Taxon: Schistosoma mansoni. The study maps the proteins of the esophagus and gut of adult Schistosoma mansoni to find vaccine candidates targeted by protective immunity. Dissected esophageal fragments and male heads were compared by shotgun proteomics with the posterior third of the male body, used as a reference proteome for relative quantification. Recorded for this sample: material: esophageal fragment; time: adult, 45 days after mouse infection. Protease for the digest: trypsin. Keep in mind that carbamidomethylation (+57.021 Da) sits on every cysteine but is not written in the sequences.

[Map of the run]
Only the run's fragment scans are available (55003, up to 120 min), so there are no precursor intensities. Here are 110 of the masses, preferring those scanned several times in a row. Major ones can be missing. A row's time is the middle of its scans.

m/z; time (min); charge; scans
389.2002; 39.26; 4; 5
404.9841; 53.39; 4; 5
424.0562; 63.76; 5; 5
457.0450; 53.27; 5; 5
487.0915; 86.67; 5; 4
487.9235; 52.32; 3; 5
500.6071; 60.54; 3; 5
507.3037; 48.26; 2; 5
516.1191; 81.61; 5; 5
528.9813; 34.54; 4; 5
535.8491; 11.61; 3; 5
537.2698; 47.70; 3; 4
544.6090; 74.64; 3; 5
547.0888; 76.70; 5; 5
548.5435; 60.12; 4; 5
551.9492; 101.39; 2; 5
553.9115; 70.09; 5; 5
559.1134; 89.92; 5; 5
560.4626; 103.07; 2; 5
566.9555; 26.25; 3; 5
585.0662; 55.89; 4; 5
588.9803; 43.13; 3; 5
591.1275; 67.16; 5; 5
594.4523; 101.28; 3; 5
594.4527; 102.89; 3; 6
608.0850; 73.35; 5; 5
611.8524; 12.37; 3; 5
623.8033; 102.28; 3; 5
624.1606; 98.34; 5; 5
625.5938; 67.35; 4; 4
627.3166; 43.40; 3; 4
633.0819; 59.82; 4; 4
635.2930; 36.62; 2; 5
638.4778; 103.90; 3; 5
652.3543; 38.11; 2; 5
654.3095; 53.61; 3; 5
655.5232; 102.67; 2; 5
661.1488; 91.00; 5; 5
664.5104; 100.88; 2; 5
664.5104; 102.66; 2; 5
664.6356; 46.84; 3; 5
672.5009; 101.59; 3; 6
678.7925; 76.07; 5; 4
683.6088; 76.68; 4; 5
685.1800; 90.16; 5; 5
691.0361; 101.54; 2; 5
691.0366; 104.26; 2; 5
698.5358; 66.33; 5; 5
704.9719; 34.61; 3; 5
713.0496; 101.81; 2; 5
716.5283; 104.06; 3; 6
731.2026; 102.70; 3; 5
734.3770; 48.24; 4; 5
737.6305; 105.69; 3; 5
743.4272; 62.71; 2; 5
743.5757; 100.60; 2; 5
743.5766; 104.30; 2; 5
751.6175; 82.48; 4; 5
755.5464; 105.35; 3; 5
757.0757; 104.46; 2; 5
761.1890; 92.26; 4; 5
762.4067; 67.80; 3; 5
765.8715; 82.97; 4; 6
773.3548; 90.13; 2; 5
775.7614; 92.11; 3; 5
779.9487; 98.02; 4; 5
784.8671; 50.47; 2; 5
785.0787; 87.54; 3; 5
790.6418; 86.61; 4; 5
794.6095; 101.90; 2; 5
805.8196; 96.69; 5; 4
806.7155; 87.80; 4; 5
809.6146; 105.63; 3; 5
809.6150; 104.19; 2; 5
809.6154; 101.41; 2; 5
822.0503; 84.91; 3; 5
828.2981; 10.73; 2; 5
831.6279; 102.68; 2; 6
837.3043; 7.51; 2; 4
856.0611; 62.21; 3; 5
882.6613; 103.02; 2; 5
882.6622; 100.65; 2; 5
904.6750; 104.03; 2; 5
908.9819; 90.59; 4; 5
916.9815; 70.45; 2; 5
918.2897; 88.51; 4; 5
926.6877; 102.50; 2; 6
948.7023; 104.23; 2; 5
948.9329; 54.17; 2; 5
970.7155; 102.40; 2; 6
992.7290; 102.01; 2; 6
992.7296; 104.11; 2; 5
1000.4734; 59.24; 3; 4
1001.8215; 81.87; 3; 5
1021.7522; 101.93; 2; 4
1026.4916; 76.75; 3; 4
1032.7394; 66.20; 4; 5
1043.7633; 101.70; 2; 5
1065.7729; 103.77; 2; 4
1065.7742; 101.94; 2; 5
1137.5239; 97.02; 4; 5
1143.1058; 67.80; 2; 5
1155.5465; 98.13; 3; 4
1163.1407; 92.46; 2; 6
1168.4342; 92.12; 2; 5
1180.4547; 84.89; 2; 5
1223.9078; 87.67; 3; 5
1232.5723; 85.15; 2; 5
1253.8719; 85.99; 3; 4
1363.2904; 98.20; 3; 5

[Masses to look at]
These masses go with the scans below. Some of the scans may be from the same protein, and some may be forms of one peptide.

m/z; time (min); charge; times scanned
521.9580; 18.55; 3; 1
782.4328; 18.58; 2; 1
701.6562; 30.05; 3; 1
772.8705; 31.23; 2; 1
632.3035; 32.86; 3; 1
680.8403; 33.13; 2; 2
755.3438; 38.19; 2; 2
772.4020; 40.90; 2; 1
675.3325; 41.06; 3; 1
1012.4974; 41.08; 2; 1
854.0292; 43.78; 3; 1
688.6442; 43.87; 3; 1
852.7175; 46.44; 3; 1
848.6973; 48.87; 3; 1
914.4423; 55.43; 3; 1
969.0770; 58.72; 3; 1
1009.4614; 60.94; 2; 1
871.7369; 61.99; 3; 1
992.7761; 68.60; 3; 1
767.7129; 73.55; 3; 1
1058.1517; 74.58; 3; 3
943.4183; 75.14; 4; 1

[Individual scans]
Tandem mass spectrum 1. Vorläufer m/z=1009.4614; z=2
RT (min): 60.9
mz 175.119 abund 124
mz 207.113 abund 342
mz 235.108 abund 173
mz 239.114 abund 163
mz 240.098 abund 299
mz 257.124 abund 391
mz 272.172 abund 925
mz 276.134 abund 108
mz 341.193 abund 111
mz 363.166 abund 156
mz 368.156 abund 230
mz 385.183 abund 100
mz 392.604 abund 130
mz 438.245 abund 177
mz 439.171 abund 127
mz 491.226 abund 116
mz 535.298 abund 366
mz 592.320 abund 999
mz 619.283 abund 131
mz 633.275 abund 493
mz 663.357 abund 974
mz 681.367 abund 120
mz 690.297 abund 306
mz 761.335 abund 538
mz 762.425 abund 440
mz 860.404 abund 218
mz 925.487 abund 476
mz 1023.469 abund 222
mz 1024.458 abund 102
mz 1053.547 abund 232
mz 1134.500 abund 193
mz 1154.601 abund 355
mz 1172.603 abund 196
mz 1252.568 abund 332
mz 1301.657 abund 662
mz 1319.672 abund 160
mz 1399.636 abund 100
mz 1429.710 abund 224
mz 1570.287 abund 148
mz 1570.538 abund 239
Suggested sequence: SFQQQFTQYVAGPPS(ph)PR 99%
Source protein: PDZ domain-containing protein (A0A3Q0KR42)
Marked peaks:
175.119 y1 +R
272.172 y2 +P
439.171 y3 +S(ph)
633.275 y5 +PP
690.297 y6 +G
761.335 y7 +A
860.404 y8 +V
1023.469 y9 +Y
1252.568 y11 +TQ
1399.636 y12 +F
235.108 b2 +SF
363.166 b3 +Q
491.226 b4 +Q
619.283 b5 +Q
341.193 y3-H3PO4
438.245 y4-H3PO4
535.298 y5-H3PO4
592.320 y6-H3PO4
663.357 y7-H3PO4
762.425 y8-H3PO4
925.487 y9-H3PO4
1053.547 y10-H3PO4
1134.500 y10-NH3
1154.601 y11-H3PO4
1301.657 y12-H3PO4
1429.710 y13-H3PO4
207.113 a2
257.124 int(QQ)
276.134 int(FQ)
385.183 int(QQQ)

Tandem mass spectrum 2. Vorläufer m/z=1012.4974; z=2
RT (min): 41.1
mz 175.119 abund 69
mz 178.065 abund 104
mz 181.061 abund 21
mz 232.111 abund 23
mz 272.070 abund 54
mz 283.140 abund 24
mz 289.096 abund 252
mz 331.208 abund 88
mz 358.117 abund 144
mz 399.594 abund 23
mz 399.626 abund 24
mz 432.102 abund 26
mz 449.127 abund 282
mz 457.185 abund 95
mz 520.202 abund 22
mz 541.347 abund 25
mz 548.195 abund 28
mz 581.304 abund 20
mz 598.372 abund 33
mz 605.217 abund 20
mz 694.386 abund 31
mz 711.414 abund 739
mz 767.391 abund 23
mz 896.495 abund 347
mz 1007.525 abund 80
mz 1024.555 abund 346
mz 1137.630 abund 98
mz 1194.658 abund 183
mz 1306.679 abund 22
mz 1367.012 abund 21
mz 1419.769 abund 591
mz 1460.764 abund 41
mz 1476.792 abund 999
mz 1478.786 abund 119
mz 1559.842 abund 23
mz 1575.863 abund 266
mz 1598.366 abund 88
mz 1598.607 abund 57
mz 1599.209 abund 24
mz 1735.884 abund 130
Suggested sequence: CQCVGPQGIQGQP(ox)GPIGVR 90%
Source protein: Collagen IV NC1 domain-containing protein (A0A5K4EZW0)
Marked peaks:
175.119 y1 +R
331.208 y3 +GV
541.347 y5 +PI
598.372 y6 +G
711.414 y7 +P(ox)
896.495 y9 +GQ
1024.555 y10 +Q
1137.630 y11 +I
1194.658 y12 +G
1419.769 y14 +PQ
1476.792 y15 +G
1575.863 y16 +V
1735.884 y17 +C
289.096 b2 +CQ
449.127 b3 +C
548.195 b4 +V
605.217 b5 +G
694.386 y7-NH3
1007.525 y10-NH3
272.070 b2-NH3
432.102 b3-NH3
520.202 a4
283.140 int(GPQ)
581.304 int(PQGIQG)

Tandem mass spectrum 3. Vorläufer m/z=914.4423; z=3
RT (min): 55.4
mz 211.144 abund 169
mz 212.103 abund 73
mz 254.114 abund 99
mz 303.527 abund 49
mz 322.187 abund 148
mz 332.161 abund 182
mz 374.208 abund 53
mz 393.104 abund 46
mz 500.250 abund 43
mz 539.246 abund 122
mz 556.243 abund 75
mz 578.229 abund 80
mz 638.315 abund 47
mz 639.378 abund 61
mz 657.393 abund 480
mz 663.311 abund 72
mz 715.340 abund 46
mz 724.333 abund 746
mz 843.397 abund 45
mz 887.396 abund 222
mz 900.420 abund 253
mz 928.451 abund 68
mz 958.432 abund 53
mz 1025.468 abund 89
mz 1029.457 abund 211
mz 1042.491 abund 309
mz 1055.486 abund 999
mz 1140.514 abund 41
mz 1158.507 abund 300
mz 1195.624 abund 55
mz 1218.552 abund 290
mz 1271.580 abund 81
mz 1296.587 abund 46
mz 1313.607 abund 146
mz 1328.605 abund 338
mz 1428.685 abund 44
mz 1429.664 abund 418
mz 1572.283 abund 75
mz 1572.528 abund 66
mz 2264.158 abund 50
Suggested sequence: KVESSPNWNPSSPIYPAYPAYMDK 90%
Source protein: PDZ domain-containing protein (A0A3Q0KR42)
Marked peaks:
556.243 y4
724.333 y6 +PA
887.396 y7 +Y
958.432 y8 +A
1055.486 y9 +P
1218.552 y10 +Y
1428.685 y12 +PI
928.451 b8
1042.491 b9 +N
1313.607 b12 +PSS
1140.514 y20-H2O++
211.144 b2-NH3
1025.468 b9-NH3
1296.587 b12-NH3
212.103 int(PN)
332.161 int(YPA)
374.208 int(PIY)
500.250 int(PAYPA)
578.229 int(PAYMD)
663.311 int(PAYPAY)
Probably co-isolated: KATGSLVPGTEATVTGIEEGQTYEFR/3 at m/z 914.46, with y2 322.187, b7 657.393, y5 715.340, y6 843.397, y7 900.420, y8 1029.457, y9 1158.507, y11 1328.605, y12 1429.664

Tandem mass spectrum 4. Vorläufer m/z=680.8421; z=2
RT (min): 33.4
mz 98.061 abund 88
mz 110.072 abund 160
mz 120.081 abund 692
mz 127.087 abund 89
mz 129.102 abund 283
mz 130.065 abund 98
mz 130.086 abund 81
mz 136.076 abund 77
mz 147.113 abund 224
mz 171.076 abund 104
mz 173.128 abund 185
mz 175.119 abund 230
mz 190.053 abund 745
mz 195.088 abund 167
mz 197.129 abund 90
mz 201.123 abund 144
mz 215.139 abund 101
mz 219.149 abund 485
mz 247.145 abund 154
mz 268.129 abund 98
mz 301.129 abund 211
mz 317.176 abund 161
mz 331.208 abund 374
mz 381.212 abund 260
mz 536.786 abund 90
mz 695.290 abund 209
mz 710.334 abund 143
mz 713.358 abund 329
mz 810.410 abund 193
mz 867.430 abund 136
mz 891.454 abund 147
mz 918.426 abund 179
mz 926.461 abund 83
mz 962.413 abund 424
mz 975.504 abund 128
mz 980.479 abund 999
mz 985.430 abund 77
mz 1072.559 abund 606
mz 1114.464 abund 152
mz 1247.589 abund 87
Suggested sequence: (ac)-M(ox)VPGATNKLEDK 65%; or another sequence or form 35%
Source protein: Putative nascent polypeptide associated complex alpha subunit (Nac alpha) (G4VGM8), if the peptide is right
Marked peaks:
147.113 y1 +K
975.504 y9
1072.559 y10 +P
536.786 y10++
190.053 b1 +(ac)-M(ox)
129.102 y1-H2O
130.086 y1-NH3

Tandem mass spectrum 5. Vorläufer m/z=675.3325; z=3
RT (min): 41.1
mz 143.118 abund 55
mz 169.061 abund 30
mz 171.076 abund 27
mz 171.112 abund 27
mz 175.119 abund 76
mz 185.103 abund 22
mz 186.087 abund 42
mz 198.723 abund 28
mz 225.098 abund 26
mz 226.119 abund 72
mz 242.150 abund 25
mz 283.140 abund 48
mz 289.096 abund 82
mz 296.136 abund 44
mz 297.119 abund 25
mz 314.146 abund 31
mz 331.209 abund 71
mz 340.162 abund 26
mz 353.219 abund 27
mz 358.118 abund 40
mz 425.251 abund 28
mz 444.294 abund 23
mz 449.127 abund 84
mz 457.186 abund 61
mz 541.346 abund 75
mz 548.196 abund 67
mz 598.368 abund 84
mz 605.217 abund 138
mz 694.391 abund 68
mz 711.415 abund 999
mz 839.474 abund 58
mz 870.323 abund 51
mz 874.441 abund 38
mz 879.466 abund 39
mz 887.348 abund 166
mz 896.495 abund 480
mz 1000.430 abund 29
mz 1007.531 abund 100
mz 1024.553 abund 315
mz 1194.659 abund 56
Same neutral mass as scan 2, in a different charge state and at about the same time. Shared peaks include that scan's y1, y3, y5, y6, y7, y9, y10 and y12.
Suggested sequence: CQCVGPQGIQGQP(ox)GPIGVR 90%
Source protein: Collagen IV NC1 domain-containing protein (A0A5K4EZW0)
Marked peaks:
175.119 y1 +R
331.209 y3 +GV
444.294 y4 +I
541.346 y5 +P
598.368 y6 +G
711.415 y7 +P(ox)
839.474 y8 +Q
896.495 y9 +G
1024.553 y10 +Q
1194.659 y12 +GI
289.096 b2 +CQ
449.127 b3 +C
548.196 b4 +V
605.217 b5 +G
887.348 b8 +PQG
1000.430 b9 +I
694.391 y7-NH3
879.466 y9-NH3
1007.531 y10-NH3
870.323 b8-NH3
143.118 int(GI-CO)
171.076 int(P(ox)G)
171.112 int(GI)
186.087 int(QG)
226.119 int(PQ)
242.150 int(IQ)
283.140 int(GPQ)
314.146 int(QGQ)
340.162 int(GPQG)

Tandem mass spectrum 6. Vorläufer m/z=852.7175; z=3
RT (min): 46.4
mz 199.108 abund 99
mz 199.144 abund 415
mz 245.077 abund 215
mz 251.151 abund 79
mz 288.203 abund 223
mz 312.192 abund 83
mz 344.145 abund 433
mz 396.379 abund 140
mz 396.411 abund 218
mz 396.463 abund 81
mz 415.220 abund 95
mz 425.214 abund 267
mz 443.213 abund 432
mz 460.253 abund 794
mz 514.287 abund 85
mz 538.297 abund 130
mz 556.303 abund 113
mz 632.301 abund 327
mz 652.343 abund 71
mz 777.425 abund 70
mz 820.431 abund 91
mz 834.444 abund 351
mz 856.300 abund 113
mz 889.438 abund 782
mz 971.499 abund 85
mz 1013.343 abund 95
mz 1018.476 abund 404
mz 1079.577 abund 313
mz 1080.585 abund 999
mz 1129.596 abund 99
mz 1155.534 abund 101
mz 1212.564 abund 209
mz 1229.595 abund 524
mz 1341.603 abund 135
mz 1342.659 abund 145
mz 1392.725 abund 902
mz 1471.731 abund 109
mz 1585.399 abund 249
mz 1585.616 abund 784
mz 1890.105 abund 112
Suggested sequence: VVEDVISGDEGDEGHEGSIGDIGDR 90%
Source protein: Collagen IV NC1 domain-containing protein (A0A5K4EZW0)
Marked peaks:
460.253 y4
632.301 y6 +GD
889.438 y9 +GSI
1018.476 y10 +E
1155.534 y11 +H
1212.564 y12 +G
1341.603 y13 +E
199.144 b2 +VV
443.213 b4 +ED
415.220 a4
344.145 int(VED)

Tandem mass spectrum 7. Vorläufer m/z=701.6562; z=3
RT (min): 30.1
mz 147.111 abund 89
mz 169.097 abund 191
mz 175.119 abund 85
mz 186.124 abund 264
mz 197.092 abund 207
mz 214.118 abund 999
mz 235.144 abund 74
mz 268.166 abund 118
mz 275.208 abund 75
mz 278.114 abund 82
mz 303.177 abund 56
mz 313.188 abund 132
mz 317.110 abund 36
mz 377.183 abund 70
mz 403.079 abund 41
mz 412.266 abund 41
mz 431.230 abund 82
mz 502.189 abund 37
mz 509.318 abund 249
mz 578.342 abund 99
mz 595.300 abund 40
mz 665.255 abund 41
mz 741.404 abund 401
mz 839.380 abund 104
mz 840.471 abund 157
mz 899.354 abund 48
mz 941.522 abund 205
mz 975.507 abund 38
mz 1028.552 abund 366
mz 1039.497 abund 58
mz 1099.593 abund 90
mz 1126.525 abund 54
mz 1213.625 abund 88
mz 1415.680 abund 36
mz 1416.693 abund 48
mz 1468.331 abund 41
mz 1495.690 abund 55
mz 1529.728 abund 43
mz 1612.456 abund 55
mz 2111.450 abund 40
Suggested sequence: VNVYNSDNASTVYS(ph)PHKK 99%
Source protein: PDZ domain-containing protein (A0A3Q0KR42)
Marked peaks:
147.111 y1 +K
275.208 y2 +K
412.266 y3 +H
509.318 y4 +P
839.380 y6 +YS(ph)
1039.497 y8 +TV
1126.525 y9 +S
214.118 b2 +VN
313.188 b3 +V
578.342 y5-H3PO4
741.404 y6-H3PO4
840.471 y7-H3PO4
941.522 y8-H3PO4
1028.552 y9-H3PO4
1099.593 y10-H3PO4
1213.625 y11-H3PO4
1415.680 y13-H3PO4
1529.728 y14-H3PO4
197.092 b2-NH3
186.124 a2
278.114 int(YN)
317.110 int(NSD)
377.183 int(NVY)
1416.693 y13-H3PO4 isotope

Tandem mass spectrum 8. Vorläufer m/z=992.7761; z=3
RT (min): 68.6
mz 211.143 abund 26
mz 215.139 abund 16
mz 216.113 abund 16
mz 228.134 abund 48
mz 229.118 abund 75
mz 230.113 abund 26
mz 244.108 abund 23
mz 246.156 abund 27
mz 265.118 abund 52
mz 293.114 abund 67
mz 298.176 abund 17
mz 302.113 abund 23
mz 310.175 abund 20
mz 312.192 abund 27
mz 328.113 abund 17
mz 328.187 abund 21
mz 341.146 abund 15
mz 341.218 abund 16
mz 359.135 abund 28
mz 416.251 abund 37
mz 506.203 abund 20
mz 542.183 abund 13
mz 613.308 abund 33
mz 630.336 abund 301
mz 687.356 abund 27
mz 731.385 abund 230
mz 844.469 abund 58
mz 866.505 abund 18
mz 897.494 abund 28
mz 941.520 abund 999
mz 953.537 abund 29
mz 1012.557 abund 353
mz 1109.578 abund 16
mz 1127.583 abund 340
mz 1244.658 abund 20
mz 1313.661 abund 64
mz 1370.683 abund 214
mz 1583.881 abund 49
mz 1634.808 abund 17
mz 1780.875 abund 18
Suggested sequence: YETQSEYGGTDNNFGWDAPITPTWAR 90%
Source protein: PDZ domain-containing protein (A0A3Q0KR42)
Marked peaks:
246.156 y2 +AR
630.336 y5 +PTW
731.385 y6 +T
844.469 y7 +I
941.520 y8 +P
1012.557 y9 +A
1127.583 y10 +D
1313.661 y11 +W
1370.683 y12 +G
293.114 b2 +YE
613.308 y5-NH3
1109.578 y10-H2O
265.118 a2
211.143 int(PI)
215.139 int(IT)
216.113 int(GW-CO)
230.113 int(TQ)
244.108 int(GW)
302.113 int(WD)
312.192 int(PIT)
359.135 int(GWD)
506.203 int(FGWD)

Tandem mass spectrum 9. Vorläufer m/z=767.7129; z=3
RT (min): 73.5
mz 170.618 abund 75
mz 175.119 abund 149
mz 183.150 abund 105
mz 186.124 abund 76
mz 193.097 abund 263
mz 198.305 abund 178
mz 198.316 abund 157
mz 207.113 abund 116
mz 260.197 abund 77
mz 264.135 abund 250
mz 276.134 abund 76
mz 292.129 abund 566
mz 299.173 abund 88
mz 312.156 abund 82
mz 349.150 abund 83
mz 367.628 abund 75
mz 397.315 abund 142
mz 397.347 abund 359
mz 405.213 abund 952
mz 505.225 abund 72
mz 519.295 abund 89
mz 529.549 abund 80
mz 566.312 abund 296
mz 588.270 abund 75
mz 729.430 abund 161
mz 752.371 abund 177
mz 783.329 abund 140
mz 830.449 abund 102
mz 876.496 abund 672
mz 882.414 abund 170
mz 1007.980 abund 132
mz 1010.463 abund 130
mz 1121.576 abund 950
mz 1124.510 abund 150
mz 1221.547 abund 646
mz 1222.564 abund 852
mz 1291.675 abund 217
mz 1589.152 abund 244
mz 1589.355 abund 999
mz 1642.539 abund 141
Suggested sequence: FSNAYEAVQAVNMFNNQILK 90%
Source protein: Rna recognition motif (Rrm) domain containing protein, putative (G4LWW6)
Marked peaks:
260.197 y2 +LK
729.430 y6
876.496 y7 +F
1121.576 y9 +NM
1291.675 y11 +AV
349.150 b3 +FSN
783.329 b7
882.414 b8 +V
1010.463 b9 +Q
207.113 a2
299.173 int(AVQ)

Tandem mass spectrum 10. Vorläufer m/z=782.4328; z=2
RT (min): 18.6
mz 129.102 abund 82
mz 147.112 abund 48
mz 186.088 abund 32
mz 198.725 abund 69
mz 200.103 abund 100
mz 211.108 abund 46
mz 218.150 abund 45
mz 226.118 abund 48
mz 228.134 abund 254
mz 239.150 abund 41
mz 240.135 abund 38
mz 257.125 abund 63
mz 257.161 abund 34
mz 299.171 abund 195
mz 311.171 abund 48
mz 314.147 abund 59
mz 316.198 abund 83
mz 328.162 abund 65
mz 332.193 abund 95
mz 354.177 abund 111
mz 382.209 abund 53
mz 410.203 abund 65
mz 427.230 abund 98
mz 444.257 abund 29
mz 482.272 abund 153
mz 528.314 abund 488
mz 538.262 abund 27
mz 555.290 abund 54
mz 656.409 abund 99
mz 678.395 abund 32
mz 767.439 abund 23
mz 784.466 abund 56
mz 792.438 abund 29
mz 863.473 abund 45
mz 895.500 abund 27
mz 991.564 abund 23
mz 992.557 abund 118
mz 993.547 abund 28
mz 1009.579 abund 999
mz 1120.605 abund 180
Suggested sequence: LNAQQPQQKPVNAK 99%
Source protein: PDZ domain-containing protein (A0A3Q0KR42)
Marked peaks:
147.112 y1 +K
218.150 y2 +A
332.193 y3 +N
528.314 y5 +PV
656.409 y6 +K
784.466 y7 +Q
1009.579 y9 +PQ
228.134 b2 +LN
299.171 b3 +A
427.230 b4 +Q
555.290 b5 +Q
129.102 y1-H2O
767.439 y7-NH3
895.500 y8-NH3
992.557 y9-NH3
1120.605 y10-NH3
211.108 b2-NH3
410.203 b4-NH3
538.262 b5-NH3
186.088 int(NA)
200.103 int(AQ)
226.118 int(QP)
257.125 int(QQ)
257.161 int(QK)
311.171 int(PVN)
314.147 int(NAQ)
328.162 int(AQQ)
354.177 int(QQP)
382.209 int(PVNA)
482.272 int(PQQK)
678.395 int(PQQKPV)

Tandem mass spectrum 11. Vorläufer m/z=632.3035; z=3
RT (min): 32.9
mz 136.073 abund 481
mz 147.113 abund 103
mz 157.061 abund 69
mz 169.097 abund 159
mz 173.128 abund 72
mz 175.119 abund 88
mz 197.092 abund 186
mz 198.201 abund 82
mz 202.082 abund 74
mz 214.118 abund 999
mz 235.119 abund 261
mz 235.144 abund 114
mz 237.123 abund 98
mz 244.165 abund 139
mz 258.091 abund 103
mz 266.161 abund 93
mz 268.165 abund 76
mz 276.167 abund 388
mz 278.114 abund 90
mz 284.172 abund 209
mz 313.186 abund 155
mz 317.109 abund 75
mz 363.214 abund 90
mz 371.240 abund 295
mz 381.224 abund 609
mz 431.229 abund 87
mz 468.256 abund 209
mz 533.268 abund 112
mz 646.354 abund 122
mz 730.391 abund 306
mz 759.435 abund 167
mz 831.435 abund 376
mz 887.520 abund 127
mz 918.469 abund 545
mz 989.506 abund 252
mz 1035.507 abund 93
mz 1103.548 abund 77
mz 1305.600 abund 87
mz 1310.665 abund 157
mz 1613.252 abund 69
Compared with scan 7, this peptide measures about 208.06 Da lighter. The peaks in common include that scan's b2, b3 and y1. Shifted by that mass: scan 7's y8 to 831.435 (y7 here), y9 to 918.469 (y8 here).
Suggested sequence: VNVYNSDNASTVYSPHK 99%
Source protein: PDZ domain-containing protein (A0A3Q0KR42)
Marked peaks:
147.113 y1 +K
284.172 y2 +H
381.224 y3 +P
468.256 y4 +S
730.391 y6 +VY
831.435 y7 +T
918.469 y8 +S
989.506 y9 +A
1103.548 y10 +N
1305.600 y12 +SD
214.118 b2 +VN
313.186 b3 +V
266.161 y2-H2O
363.214 y3-H2O
197.092 b2-NH3
202.082 int(NS)
235.119 int(PH)
278.114 int(YN)
317.109 int(NSD)
136.073 immonium Y

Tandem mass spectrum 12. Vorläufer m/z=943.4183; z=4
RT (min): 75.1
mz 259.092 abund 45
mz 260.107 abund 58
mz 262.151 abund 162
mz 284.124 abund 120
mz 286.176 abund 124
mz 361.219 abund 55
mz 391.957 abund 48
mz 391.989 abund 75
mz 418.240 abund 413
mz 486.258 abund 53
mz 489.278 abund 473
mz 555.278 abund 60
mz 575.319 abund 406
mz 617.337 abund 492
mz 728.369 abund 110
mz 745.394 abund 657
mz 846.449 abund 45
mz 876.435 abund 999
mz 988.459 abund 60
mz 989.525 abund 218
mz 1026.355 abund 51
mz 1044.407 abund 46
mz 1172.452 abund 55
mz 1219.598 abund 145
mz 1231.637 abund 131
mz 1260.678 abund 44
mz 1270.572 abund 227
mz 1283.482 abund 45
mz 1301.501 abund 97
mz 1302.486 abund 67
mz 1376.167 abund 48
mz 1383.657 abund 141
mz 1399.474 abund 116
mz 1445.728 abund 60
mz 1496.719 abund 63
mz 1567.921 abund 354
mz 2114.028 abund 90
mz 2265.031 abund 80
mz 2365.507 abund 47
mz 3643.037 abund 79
Suggested sequence: TAIAEES(ph)EDDEEPDATGLDEKDVELIMQQAGVSR 75%; or TAIAEESEDDEEPDAT(ph)GLDEKDVELIMQQAGVSR 5%; or another sequence or form 20%
Positional isomers that this scan does not fully resolve.
Source protein: Putative nascent polypeptide associated complex alpha subunit (Nac alpha) (G4VGM8), if the peptide is right
Marked peaks (first sequence):
262.151 y2 +SR
361.219 y3 +V
418.240 y4 +G
489.278 y5 +A
617.337 y6 +Q
745.394 y7 +Q
876.435 y8 +M
989.525 y9 +I
1231.637 y11 +EL
1445.728 y13 +DV
286.176 b3 +TAI
486.258 b5 +AE
1026.355 b9
1399.474 b12 +DEE
728.369 y7-NH3
1172.452 b11-H3PO4
1301.501 b12-H3PO4
259.092 int(EE)
260.107 int(MQ)
284.124 int(PDA)
555.278 int(PDATGL)

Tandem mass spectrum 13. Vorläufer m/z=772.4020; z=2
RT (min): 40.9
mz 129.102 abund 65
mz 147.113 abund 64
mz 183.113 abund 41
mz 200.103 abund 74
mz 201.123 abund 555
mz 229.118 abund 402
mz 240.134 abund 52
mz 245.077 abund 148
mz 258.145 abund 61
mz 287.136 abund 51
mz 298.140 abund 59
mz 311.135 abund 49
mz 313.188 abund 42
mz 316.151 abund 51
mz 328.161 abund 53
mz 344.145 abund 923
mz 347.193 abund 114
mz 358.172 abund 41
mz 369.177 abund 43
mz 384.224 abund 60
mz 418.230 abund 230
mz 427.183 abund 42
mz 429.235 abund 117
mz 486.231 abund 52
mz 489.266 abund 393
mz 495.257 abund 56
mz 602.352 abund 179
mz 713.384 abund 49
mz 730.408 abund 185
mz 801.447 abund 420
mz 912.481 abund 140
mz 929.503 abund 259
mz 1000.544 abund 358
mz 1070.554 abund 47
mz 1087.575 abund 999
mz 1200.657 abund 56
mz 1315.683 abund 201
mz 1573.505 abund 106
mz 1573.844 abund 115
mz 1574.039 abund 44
Suggested sequence: VEDISAQAQIAAAEK 99%
Source protein: Putative nascent polypeptide associated complex alpha subunit (Nac alpha) (G4VGM8)
Marked peaks:
147.113 y1 +K
347.193 y3 +AE
418.230 y4 +A
489.266 y5 +A
602.352 y6 +I
730.408 y7 +Q
801.447 y8 +A
929.503 y9 +Q
1000.544 y10 +A
1087.575 y11 +S
1200.657 y12 +I
1315.683 y13 +D
229.118 b2 +VE
344.145 b3 +D
129.102 y1-H2O
258.145 y2-H2O
713.384 y7-NH3
912.481 y9-NH3
1070.554 y11-NH3
201.123 a2
316.151 a3
200.103 int(AQ)
245.077 int(ED)
287.136 int(SAQ)
313.188 int(AQI)
328.161 int(QAQ)
358.172 int(SAQA)
384.224 int(AQIA)

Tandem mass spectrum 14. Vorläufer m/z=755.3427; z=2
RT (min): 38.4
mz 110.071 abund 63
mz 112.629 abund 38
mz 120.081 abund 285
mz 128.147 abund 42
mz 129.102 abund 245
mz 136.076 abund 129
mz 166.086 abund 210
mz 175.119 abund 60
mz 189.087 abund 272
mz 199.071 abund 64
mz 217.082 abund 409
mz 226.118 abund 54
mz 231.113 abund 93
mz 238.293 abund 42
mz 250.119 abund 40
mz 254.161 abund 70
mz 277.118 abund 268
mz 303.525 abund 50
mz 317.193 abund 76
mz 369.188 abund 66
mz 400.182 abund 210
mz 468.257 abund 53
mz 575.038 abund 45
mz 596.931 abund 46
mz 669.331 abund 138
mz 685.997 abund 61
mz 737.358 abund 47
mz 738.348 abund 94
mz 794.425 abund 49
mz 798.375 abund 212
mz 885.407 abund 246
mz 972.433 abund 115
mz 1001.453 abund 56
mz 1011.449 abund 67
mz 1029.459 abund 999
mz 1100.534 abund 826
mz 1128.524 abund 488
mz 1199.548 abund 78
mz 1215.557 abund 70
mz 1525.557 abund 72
Suggested sequence: RPDVSNESSGVSEF 99%
Source protein: PDZ domain-containing protein (A0A3Q0KR42)
Marked peaks:
166.086 y1 +F
254.161 b2 +RP
369.188 b3 +D
468.257 b4 +V
669.331 b6 +SN
798.375 b7 +E
885.407 b8 +S
972.433 b9 +S
1029.459 b10 +G
1128.524 b11 +V
1215.557 b12 +S
277.118 y2-H2O
1011.449 b10-H2O
1100.534 a11
189.087 int(ES-CO)
199.071 int(ES-H2O)
217.082 int(ES)
120.081 immonium F

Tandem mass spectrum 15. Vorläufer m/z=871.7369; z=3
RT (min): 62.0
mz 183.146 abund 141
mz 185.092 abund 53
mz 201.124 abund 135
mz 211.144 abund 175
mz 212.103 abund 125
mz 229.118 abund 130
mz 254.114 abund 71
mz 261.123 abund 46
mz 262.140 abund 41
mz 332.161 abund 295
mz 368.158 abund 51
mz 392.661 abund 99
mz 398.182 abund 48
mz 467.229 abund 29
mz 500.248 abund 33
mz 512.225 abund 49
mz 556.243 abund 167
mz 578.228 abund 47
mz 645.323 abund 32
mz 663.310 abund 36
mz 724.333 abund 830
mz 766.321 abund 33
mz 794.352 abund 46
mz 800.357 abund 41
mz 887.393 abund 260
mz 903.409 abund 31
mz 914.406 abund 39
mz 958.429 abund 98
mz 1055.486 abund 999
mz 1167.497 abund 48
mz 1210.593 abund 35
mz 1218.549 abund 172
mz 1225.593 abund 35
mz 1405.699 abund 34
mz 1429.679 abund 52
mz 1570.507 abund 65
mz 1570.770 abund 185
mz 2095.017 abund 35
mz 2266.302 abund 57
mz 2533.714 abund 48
Against scan 3, this peptide measures about 128.12 Da lighter. Recurring here: scan 3's y4, y6, y7, y8, y9 and y10.
Suggested sequence: VESSPNWNPSSPIYPAYPAYMDK 90%
Source protein: PDZ domain-containing protein (A0A3Q0KR42)
Marked peaks:
262.140 y2 +DK
556.243 y4 +YM
724.333 y6 +PA
887.393 y7 +Y
958.429 y8 +A
1055.486 y9 +P
1218.549 y10 +Y
229.118 b2 +VE
800.357 b7
914.406 b8 +N
1167.497 b11-H2O
201.124 a2
185.092 int(SP)
211.144 int(PI)
212.103 int(PN)
261.123 int(YP)
332.161 int(YPA)
398.182 int(PNW)
500.248 int(PAYPA)
512.225 int(PNWN)
578.228 int(PAYMD)
645.323 int(PSSPIY)
663.310 int(PAYPAY)

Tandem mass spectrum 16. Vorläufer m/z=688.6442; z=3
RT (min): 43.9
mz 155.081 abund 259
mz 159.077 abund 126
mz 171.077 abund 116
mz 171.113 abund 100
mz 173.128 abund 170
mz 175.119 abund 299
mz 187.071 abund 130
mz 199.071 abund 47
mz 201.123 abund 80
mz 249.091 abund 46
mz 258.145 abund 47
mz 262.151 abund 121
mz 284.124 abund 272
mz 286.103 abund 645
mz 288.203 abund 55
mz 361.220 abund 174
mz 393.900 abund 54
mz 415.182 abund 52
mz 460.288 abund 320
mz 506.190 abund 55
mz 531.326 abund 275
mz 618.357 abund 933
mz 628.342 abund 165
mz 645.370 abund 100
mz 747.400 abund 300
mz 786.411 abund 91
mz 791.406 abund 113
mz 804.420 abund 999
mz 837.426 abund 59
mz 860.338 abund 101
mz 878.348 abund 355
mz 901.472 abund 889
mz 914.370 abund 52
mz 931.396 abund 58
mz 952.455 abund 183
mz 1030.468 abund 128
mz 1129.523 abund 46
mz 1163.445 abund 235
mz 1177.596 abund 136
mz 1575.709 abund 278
Suggested sequence: IGEDGFSGDP(ox)GDPGESAVVSR 70%; or another sequence or form 30%
Source protein: Collagen IV NC1 domain-containing protein (A0A5K4EZW0), if the peptide is right
Marked peaks:
175.119 y1 +R
262.151 y2 +S
361.220 y3 +V
460.288 y4 +V
531.326 y5 +A
618.357 y6 +S
747.400 y7 +E
804.420 y8 +G
901.472 y9 +P
171.113 b2 +IG
415.182 b4 +ED
878.348 b9
1163.445 b12 +P(ox)GD
786.411 y8-H2O
860.338 b9-H2O
155.081 int(PG)
159.077 int(SA)
171.077 int(P(ox)G)
187.071 int(GE)
258.145 int(SAV)
284.124 int(PGE)
286.103 int(GDP(ox))

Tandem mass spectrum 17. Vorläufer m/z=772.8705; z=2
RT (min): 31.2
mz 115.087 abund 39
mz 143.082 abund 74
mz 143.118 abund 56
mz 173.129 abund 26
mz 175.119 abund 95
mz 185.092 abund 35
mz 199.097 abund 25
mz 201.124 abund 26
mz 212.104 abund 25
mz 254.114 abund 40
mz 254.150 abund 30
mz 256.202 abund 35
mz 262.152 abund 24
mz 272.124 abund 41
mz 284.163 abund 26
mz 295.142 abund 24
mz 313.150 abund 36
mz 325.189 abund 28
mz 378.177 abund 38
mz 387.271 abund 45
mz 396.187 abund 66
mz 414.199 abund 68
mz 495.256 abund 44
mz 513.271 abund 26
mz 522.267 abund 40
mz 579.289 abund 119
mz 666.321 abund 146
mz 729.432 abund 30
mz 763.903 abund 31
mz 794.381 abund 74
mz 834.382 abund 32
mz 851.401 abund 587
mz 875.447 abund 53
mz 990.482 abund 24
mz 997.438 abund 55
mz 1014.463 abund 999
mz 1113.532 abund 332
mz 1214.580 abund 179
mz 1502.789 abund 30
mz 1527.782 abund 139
Suggested sequence: AASTTVYGQSGPYSR 99%
Source protein: PDZ domain-containing protein (A0A3Q0KR42)
Marked peaks:
175.119 y1 +R
262.152 y2 +S
522.267 y4 +PY
579.289 y5 +G
666.321 y6 +S
794.381 y7 +Q
851.401 y8 +G
1014.463 y9 +Y
1113.532 y10 +V
1214.580 y11 +T
143.082 b2 +AA
834.382 y8-NH3
997.438 y9-NH3
212.104 b3-H2O
313.150 b4-H2O
414.199 b5-H2O
513.271 b6-H2O
115.087 a2
173.129 int(TV-CO)
201.124 int(TV)

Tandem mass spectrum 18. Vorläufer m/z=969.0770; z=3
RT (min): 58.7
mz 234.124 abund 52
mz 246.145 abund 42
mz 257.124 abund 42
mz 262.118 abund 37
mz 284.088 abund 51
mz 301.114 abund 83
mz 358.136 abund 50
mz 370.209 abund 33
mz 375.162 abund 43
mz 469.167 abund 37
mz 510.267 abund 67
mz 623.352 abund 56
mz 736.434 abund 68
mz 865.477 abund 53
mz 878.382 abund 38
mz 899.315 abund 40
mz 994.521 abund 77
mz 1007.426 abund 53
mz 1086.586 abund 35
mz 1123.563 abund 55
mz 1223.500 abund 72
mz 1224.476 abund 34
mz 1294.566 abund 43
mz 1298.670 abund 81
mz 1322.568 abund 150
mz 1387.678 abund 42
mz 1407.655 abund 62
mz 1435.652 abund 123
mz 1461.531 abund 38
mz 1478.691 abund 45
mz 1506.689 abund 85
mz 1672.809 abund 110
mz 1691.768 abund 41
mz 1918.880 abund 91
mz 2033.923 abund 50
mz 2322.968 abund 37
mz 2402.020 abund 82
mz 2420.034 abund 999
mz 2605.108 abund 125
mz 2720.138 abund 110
Suggested sequence: GQDGQPCEDMDREYTEEELISFTR 99%
Source protein: Collagen IV NC1 domain-containing protein (A0A5K4EZW0)
Marked peaks:
510.267 y4
623.352 y5 +I
736.434 y6 +L
865.477 y7 +E
994.521 y8 +E
1123.563 y9 +E
1387.678 y11 +YT
1672.809 y13 +RE
1918.880 y15 +MD
2033.923 y16 +D
2322.968 y18 +CE
2420.034 y19 +P
2605.108 y21 +GQ
2720.138 y22 +D
301.114 b3 +GQD
358.136 b4 +G
2402.020 y19-H2O
284.088 b3-NH3
469.167 b5-NH3

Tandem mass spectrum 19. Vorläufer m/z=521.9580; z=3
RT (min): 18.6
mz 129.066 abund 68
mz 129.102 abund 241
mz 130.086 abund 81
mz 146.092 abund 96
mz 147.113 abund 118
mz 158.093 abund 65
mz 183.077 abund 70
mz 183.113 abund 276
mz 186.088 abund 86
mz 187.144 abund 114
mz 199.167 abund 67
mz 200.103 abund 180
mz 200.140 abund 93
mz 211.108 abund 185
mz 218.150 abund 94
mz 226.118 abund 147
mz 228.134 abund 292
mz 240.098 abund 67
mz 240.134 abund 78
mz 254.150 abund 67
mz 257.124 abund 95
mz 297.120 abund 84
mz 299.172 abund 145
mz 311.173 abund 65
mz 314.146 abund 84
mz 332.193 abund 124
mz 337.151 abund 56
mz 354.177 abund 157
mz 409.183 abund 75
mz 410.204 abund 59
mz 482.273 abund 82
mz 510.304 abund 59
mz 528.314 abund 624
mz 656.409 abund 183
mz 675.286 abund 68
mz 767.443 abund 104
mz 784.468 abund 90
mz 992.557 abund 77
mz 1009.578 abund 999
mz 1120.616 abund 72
The same neutral mass as scan 10, in a different charge state and at about the same time. Shared peaks include that scan's b3, y1, y2, y3, y5, y6, y7 and y9.
Suggested sequence: LNAQQPQQKPVNAK 99%
Source protein: PDZ domain-containing protein (A0A3Q0KR42)
Marked peaks:
147.113 y1 +K
218.150 y2 +A
332.193 y3 +N
528.314 y5 +PV
656.409 y6 +K
784.468 y7 +Q
1009.578 y9 +PQ
228.134 b2 +LN
299.172 b3 +A
129.102 y1-H2O
130.086 y1-NH3
767.443 y7-NH3
992.557 y9-NH3
1120.616 y10-NH3
211.108 b2-NH3
410.204 b4-NH3
200.140 a2
158.093 int(NA-CO)
186.088 int(NA)
200.103 int(AQ)
226.118 int(QP)
257.124 int(QQ)
311.173 int(PVN)
314.146 int(NAQ)
354.177 int(QQP)
482.273 int(PQQK)

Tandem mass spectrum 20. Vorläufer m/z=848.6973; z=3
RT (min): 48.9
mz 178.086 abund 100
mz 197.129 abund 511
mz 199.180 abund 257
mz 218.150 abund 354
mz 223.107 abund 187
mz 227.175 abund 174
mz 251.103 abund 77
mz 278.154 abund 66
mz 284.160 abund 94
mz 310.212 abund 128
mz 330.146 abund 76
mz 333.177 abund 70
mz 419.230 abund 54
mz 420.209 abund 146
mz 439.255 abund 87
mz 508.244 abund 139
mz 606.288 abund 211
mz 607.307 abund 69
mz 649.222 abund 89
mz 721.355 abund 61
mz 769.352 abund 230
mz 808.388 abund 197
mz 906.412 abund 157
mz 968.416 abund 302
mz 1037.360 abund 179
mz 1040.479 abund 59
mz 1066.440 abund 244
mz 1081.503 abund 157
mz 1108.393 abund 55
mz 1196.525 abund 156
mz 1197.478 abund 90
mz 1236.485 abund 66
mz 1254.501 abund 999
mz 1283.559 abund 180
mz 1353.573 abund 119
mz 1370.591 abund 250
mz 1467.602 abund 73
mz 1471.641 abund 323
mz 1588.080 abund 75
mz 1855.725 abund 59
Suggested sequence: YSPVIECNNNVGMCHYWSDAK 99%
Source protein: Collagen IV NC1 domain-containing protein (A0A5K4EZW0)
Marked peaks:
218.150 y2 +AK
333.177 y3 +D
420.209 y4 +S
606.288 y5 +W
769.352 y6 +Y
906.412 y7 +H
1066.440 y8 +C
1197.478 y9 +M
1254.501 y10 +G
1353.573 y11 +V
1467.602 y12 +N
1855.725 y15 +CNN
251.103 b2 +YS
1236.485 y10-H2O
330.146 b3-H2O
223.107 a2
197.129 int(PV)
284.160 int(SPV)
310.212 int(PVI)
439.255 int(PVIE)

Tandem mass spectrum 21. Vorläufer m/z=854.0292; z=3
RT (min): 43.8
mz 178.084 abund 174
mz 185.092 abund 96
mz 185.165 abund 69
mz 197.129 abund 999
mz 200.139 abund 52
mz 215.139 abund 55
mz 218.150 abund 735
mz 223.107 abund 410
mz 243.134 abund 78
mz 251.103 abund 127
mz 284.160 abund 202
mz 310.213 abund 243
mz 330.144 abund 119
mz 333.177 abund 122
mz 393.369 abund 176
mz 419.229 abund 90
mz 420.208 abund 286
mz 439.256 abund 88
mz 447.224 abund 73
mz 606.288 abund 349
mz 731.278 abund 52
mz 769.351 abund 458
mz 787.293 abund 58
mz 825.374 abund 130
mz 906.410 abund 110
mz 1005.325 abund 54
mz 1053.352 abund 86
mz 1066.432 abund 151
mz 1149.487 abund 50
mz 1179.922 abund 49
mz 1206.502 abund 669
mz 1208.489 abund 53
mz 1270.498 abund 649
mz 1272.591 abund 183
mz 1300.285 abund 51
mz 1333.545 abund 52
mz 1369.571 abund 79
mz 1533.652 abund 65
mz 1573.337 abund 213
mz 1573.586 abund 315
Against scan 20, this peptide measures about 16.00 Da heavier. Recurring here: that scan's b2, y2, y3, y4, y5, y6, y7 and y8. Moved by the same mass: scan 20's y10 to 1270.498, y11 to 1369.571.
Suggested sequence: YSPVIECNNNVGM(ox)CHYWSDAK 99%
Source protein: Collagen IV NC1 domain-containing protein (A0A5K4EZW0)
Marked peaks:
218.150 y2 +AK
333.177 y3 +D
420.208 y4 +S
606.288 y5 +W
769.351 y6 +Y
906.410 y7 +H
1066.432 y8 +C
1270.498 y10 +GM(ox)
1369.571 y11 +V
251.103 b2 +YS
447.224 b4 +PV
200.139 y2-H2O
1206.502 y10-CH4SO
1533.652 y13-CH4SO
330.144 b3-H2O
223.107 a2
419.229 a4
185.092 int(SP)
197.129 int(PV)
215.139 int(IE-CO)
243.134 int(IE)
284.160 int(SPV)
310.213 int(PVI)
439.256 int(PVIE)

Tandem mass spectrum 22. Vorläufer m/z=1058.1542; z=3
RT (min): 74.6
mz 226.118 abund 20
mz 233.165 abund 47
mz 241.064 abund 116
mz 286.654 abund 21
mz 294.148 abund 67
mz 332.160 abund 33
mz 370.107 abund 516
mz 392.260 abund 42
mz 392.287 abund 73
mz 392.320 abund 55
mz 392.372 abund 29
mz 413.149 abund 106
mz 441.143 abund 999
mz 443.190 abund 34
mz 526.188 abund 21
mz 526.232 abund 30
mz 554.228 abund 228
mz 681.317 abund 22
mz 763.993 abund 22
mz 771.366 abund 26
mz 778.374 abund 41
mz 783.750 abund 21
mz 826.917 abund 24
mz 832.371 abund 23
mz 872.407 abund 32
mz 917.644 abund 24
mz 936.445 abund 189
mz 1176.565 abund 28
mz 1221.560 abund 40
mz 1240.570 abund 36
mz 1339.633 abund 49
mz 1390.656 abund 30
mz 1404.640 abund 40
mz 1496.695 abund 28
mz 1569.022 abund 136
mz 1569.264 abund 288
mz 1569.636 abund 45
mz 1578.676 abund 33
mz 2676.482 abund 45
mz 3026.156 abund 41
Suggested sequence: LFTGYSYVM(ox)GGGVDDLVSMDLGTPSSCLSK 45%; or LFTGYSYVMGGGVDDLVSM(ox)DLGTPSSCLSK 15%; or another sequence or form 40%
Positional isomers that this scan does not fully resolve.
Source protein: Collagen IV NC1 domain-containing protein (A0A5K4EZW0), if the peptide is right
Marked peaks (first sequence):
681.317 y6
778.374 y7 +P
936.445 y9 +GT
1578.676 b15
332.160 y6-H2O++
233.165 a2

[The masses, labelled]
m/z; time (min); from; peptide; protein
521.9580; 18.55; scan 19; LNAQQPQQKPVNAK; PDZ domain-containing protein (A0A3Q0KR42)
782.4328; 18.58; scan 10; LNAQQPQQKPVNAK; PDZ domain-containing protein (A0A3Q0KR42)
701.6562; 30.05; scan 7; VNVYNSDNASTVYS(ph)PHKK; PDZ domain-containing protein (A0A3Q0KR42)
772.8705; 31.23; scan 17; AASTTVYGQSGPYSR; PDZ domain-containing protein (A0A3Q0KR42)
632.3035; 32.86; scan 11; VNVYNSDNASTVYSPHK; PDZ domain-containing protein (A0A3Q0KR42)
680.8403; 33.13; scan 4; (ac)-M(ox)VPGATNKLEDK (uncertain); Putative nascent polypeptide associated complex alpha subunit (Nac alpha) (G4VGM8), if the peptide is right
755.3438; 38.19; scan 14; RPDVSNESSGVSEF; PDZ domain-containing protein (A0A3Q0KR42)
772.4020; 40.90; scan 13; VEDISAQAQIAAAEK; Putative nascent polypeptide associated complex alpha subunit (Nac alpha) (G4VGM8)
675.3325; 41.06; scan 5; CQCVGPQGIQGQP(ox)GPIGVR; Collagen IV NC1 domain-containing protein (A0A5K4EZW0)
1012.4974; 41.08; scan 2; CQCVGPQGIQGQP(ox)GPIGVR; Collagen IV NC1 domain-containing protein (A0A5K4EZW0)
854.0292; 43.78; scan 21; YSPVIECNNNVGM(ox)CHYWSDAK; Collagen IV NC1 domain-containing protein (A0A5K4EZW0)
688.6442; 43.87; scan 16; IGEDGFSGDP(ox)GDPGESAVVSR (uncertain); Collagen IV NC1 domain-containing protein (A0A5K4EZW0), if the peptide is right
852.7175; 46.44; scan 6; VVEDVISGDEGDEGHEGSIGDIGDR; Collagen IV NC1 domain-containing protein (A0A5K4EZW0)
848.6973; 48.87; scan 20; YSPVIECNNNVGMCHYWSDAK; Collagen IV NC1 domain-containing protein (A0A5K4EZW0)
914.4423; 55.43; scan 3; KVESSPNWNPSSPIYPAYPAYMDK; PDZ domain-containing protein (A0A3Q0KR42)
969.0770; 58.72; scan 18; GQDGQPCEDMDREYTEEELISFTR; Collagen IV NC1 domain-containing protein (A0A5K4EZW0)
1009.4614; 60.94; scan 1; SFQQQFTQYVAGPPS(ph)PR; PDZ domain-containing protein (A0A3Q0KR42)
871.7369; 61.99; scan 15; VESSPNWNPSSPIYPAYPAYMDK; PDZ domain-containing protein (A0A3Q0KR42)
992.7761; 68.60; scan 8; YETQSEYGGTDNNFGWDAPITPTWAR; PDZ domain-containing protein (A0A3Q0KR42)
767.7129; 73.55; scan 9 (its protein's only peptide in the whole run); FSNAYEAVQAVNMFNNQILK; Rna recognition motif (Rrm) domain containing protein, putative (G4LWW6) (rests on one peptide)
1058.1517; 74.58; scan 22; LFTGYSYVM(ox)GGGVDDLVSMDLGTPSSCLSK (only a guess); Collagen IV NC1 domain-containing protein (A0A5K4EZW0), if the peptide is right
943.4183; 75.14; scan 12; TAIAEES(ph)EDDEEPDATGLDEKDVELIMQQAGVSR (uncertain); Putative nascent polypeptide associated complex alpha subunit (Nac alpha) (G4VGM8), if the peptide is right

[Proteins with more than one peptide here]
- Scans 1, 3, 7, 8, 10, 11, 14, 15, 17 and 19: 9 peptides of PDZ domain-containing protein (A0A3Q0KR42). These scans cover residues 115-143, 202-227, 256-272, 372-412 and 484-497 of its 497 residues.
- Scans 2, 5, 6, 18, 20 and 21: 4 peptides of Collagen IV NC1 domain-containing protein (A0A5K4EZW0). These scans cover residues 49-67, 248-271, 623-647 and 1713-1733 of its 1777 residues. Scans 16 and 22 may belong here too.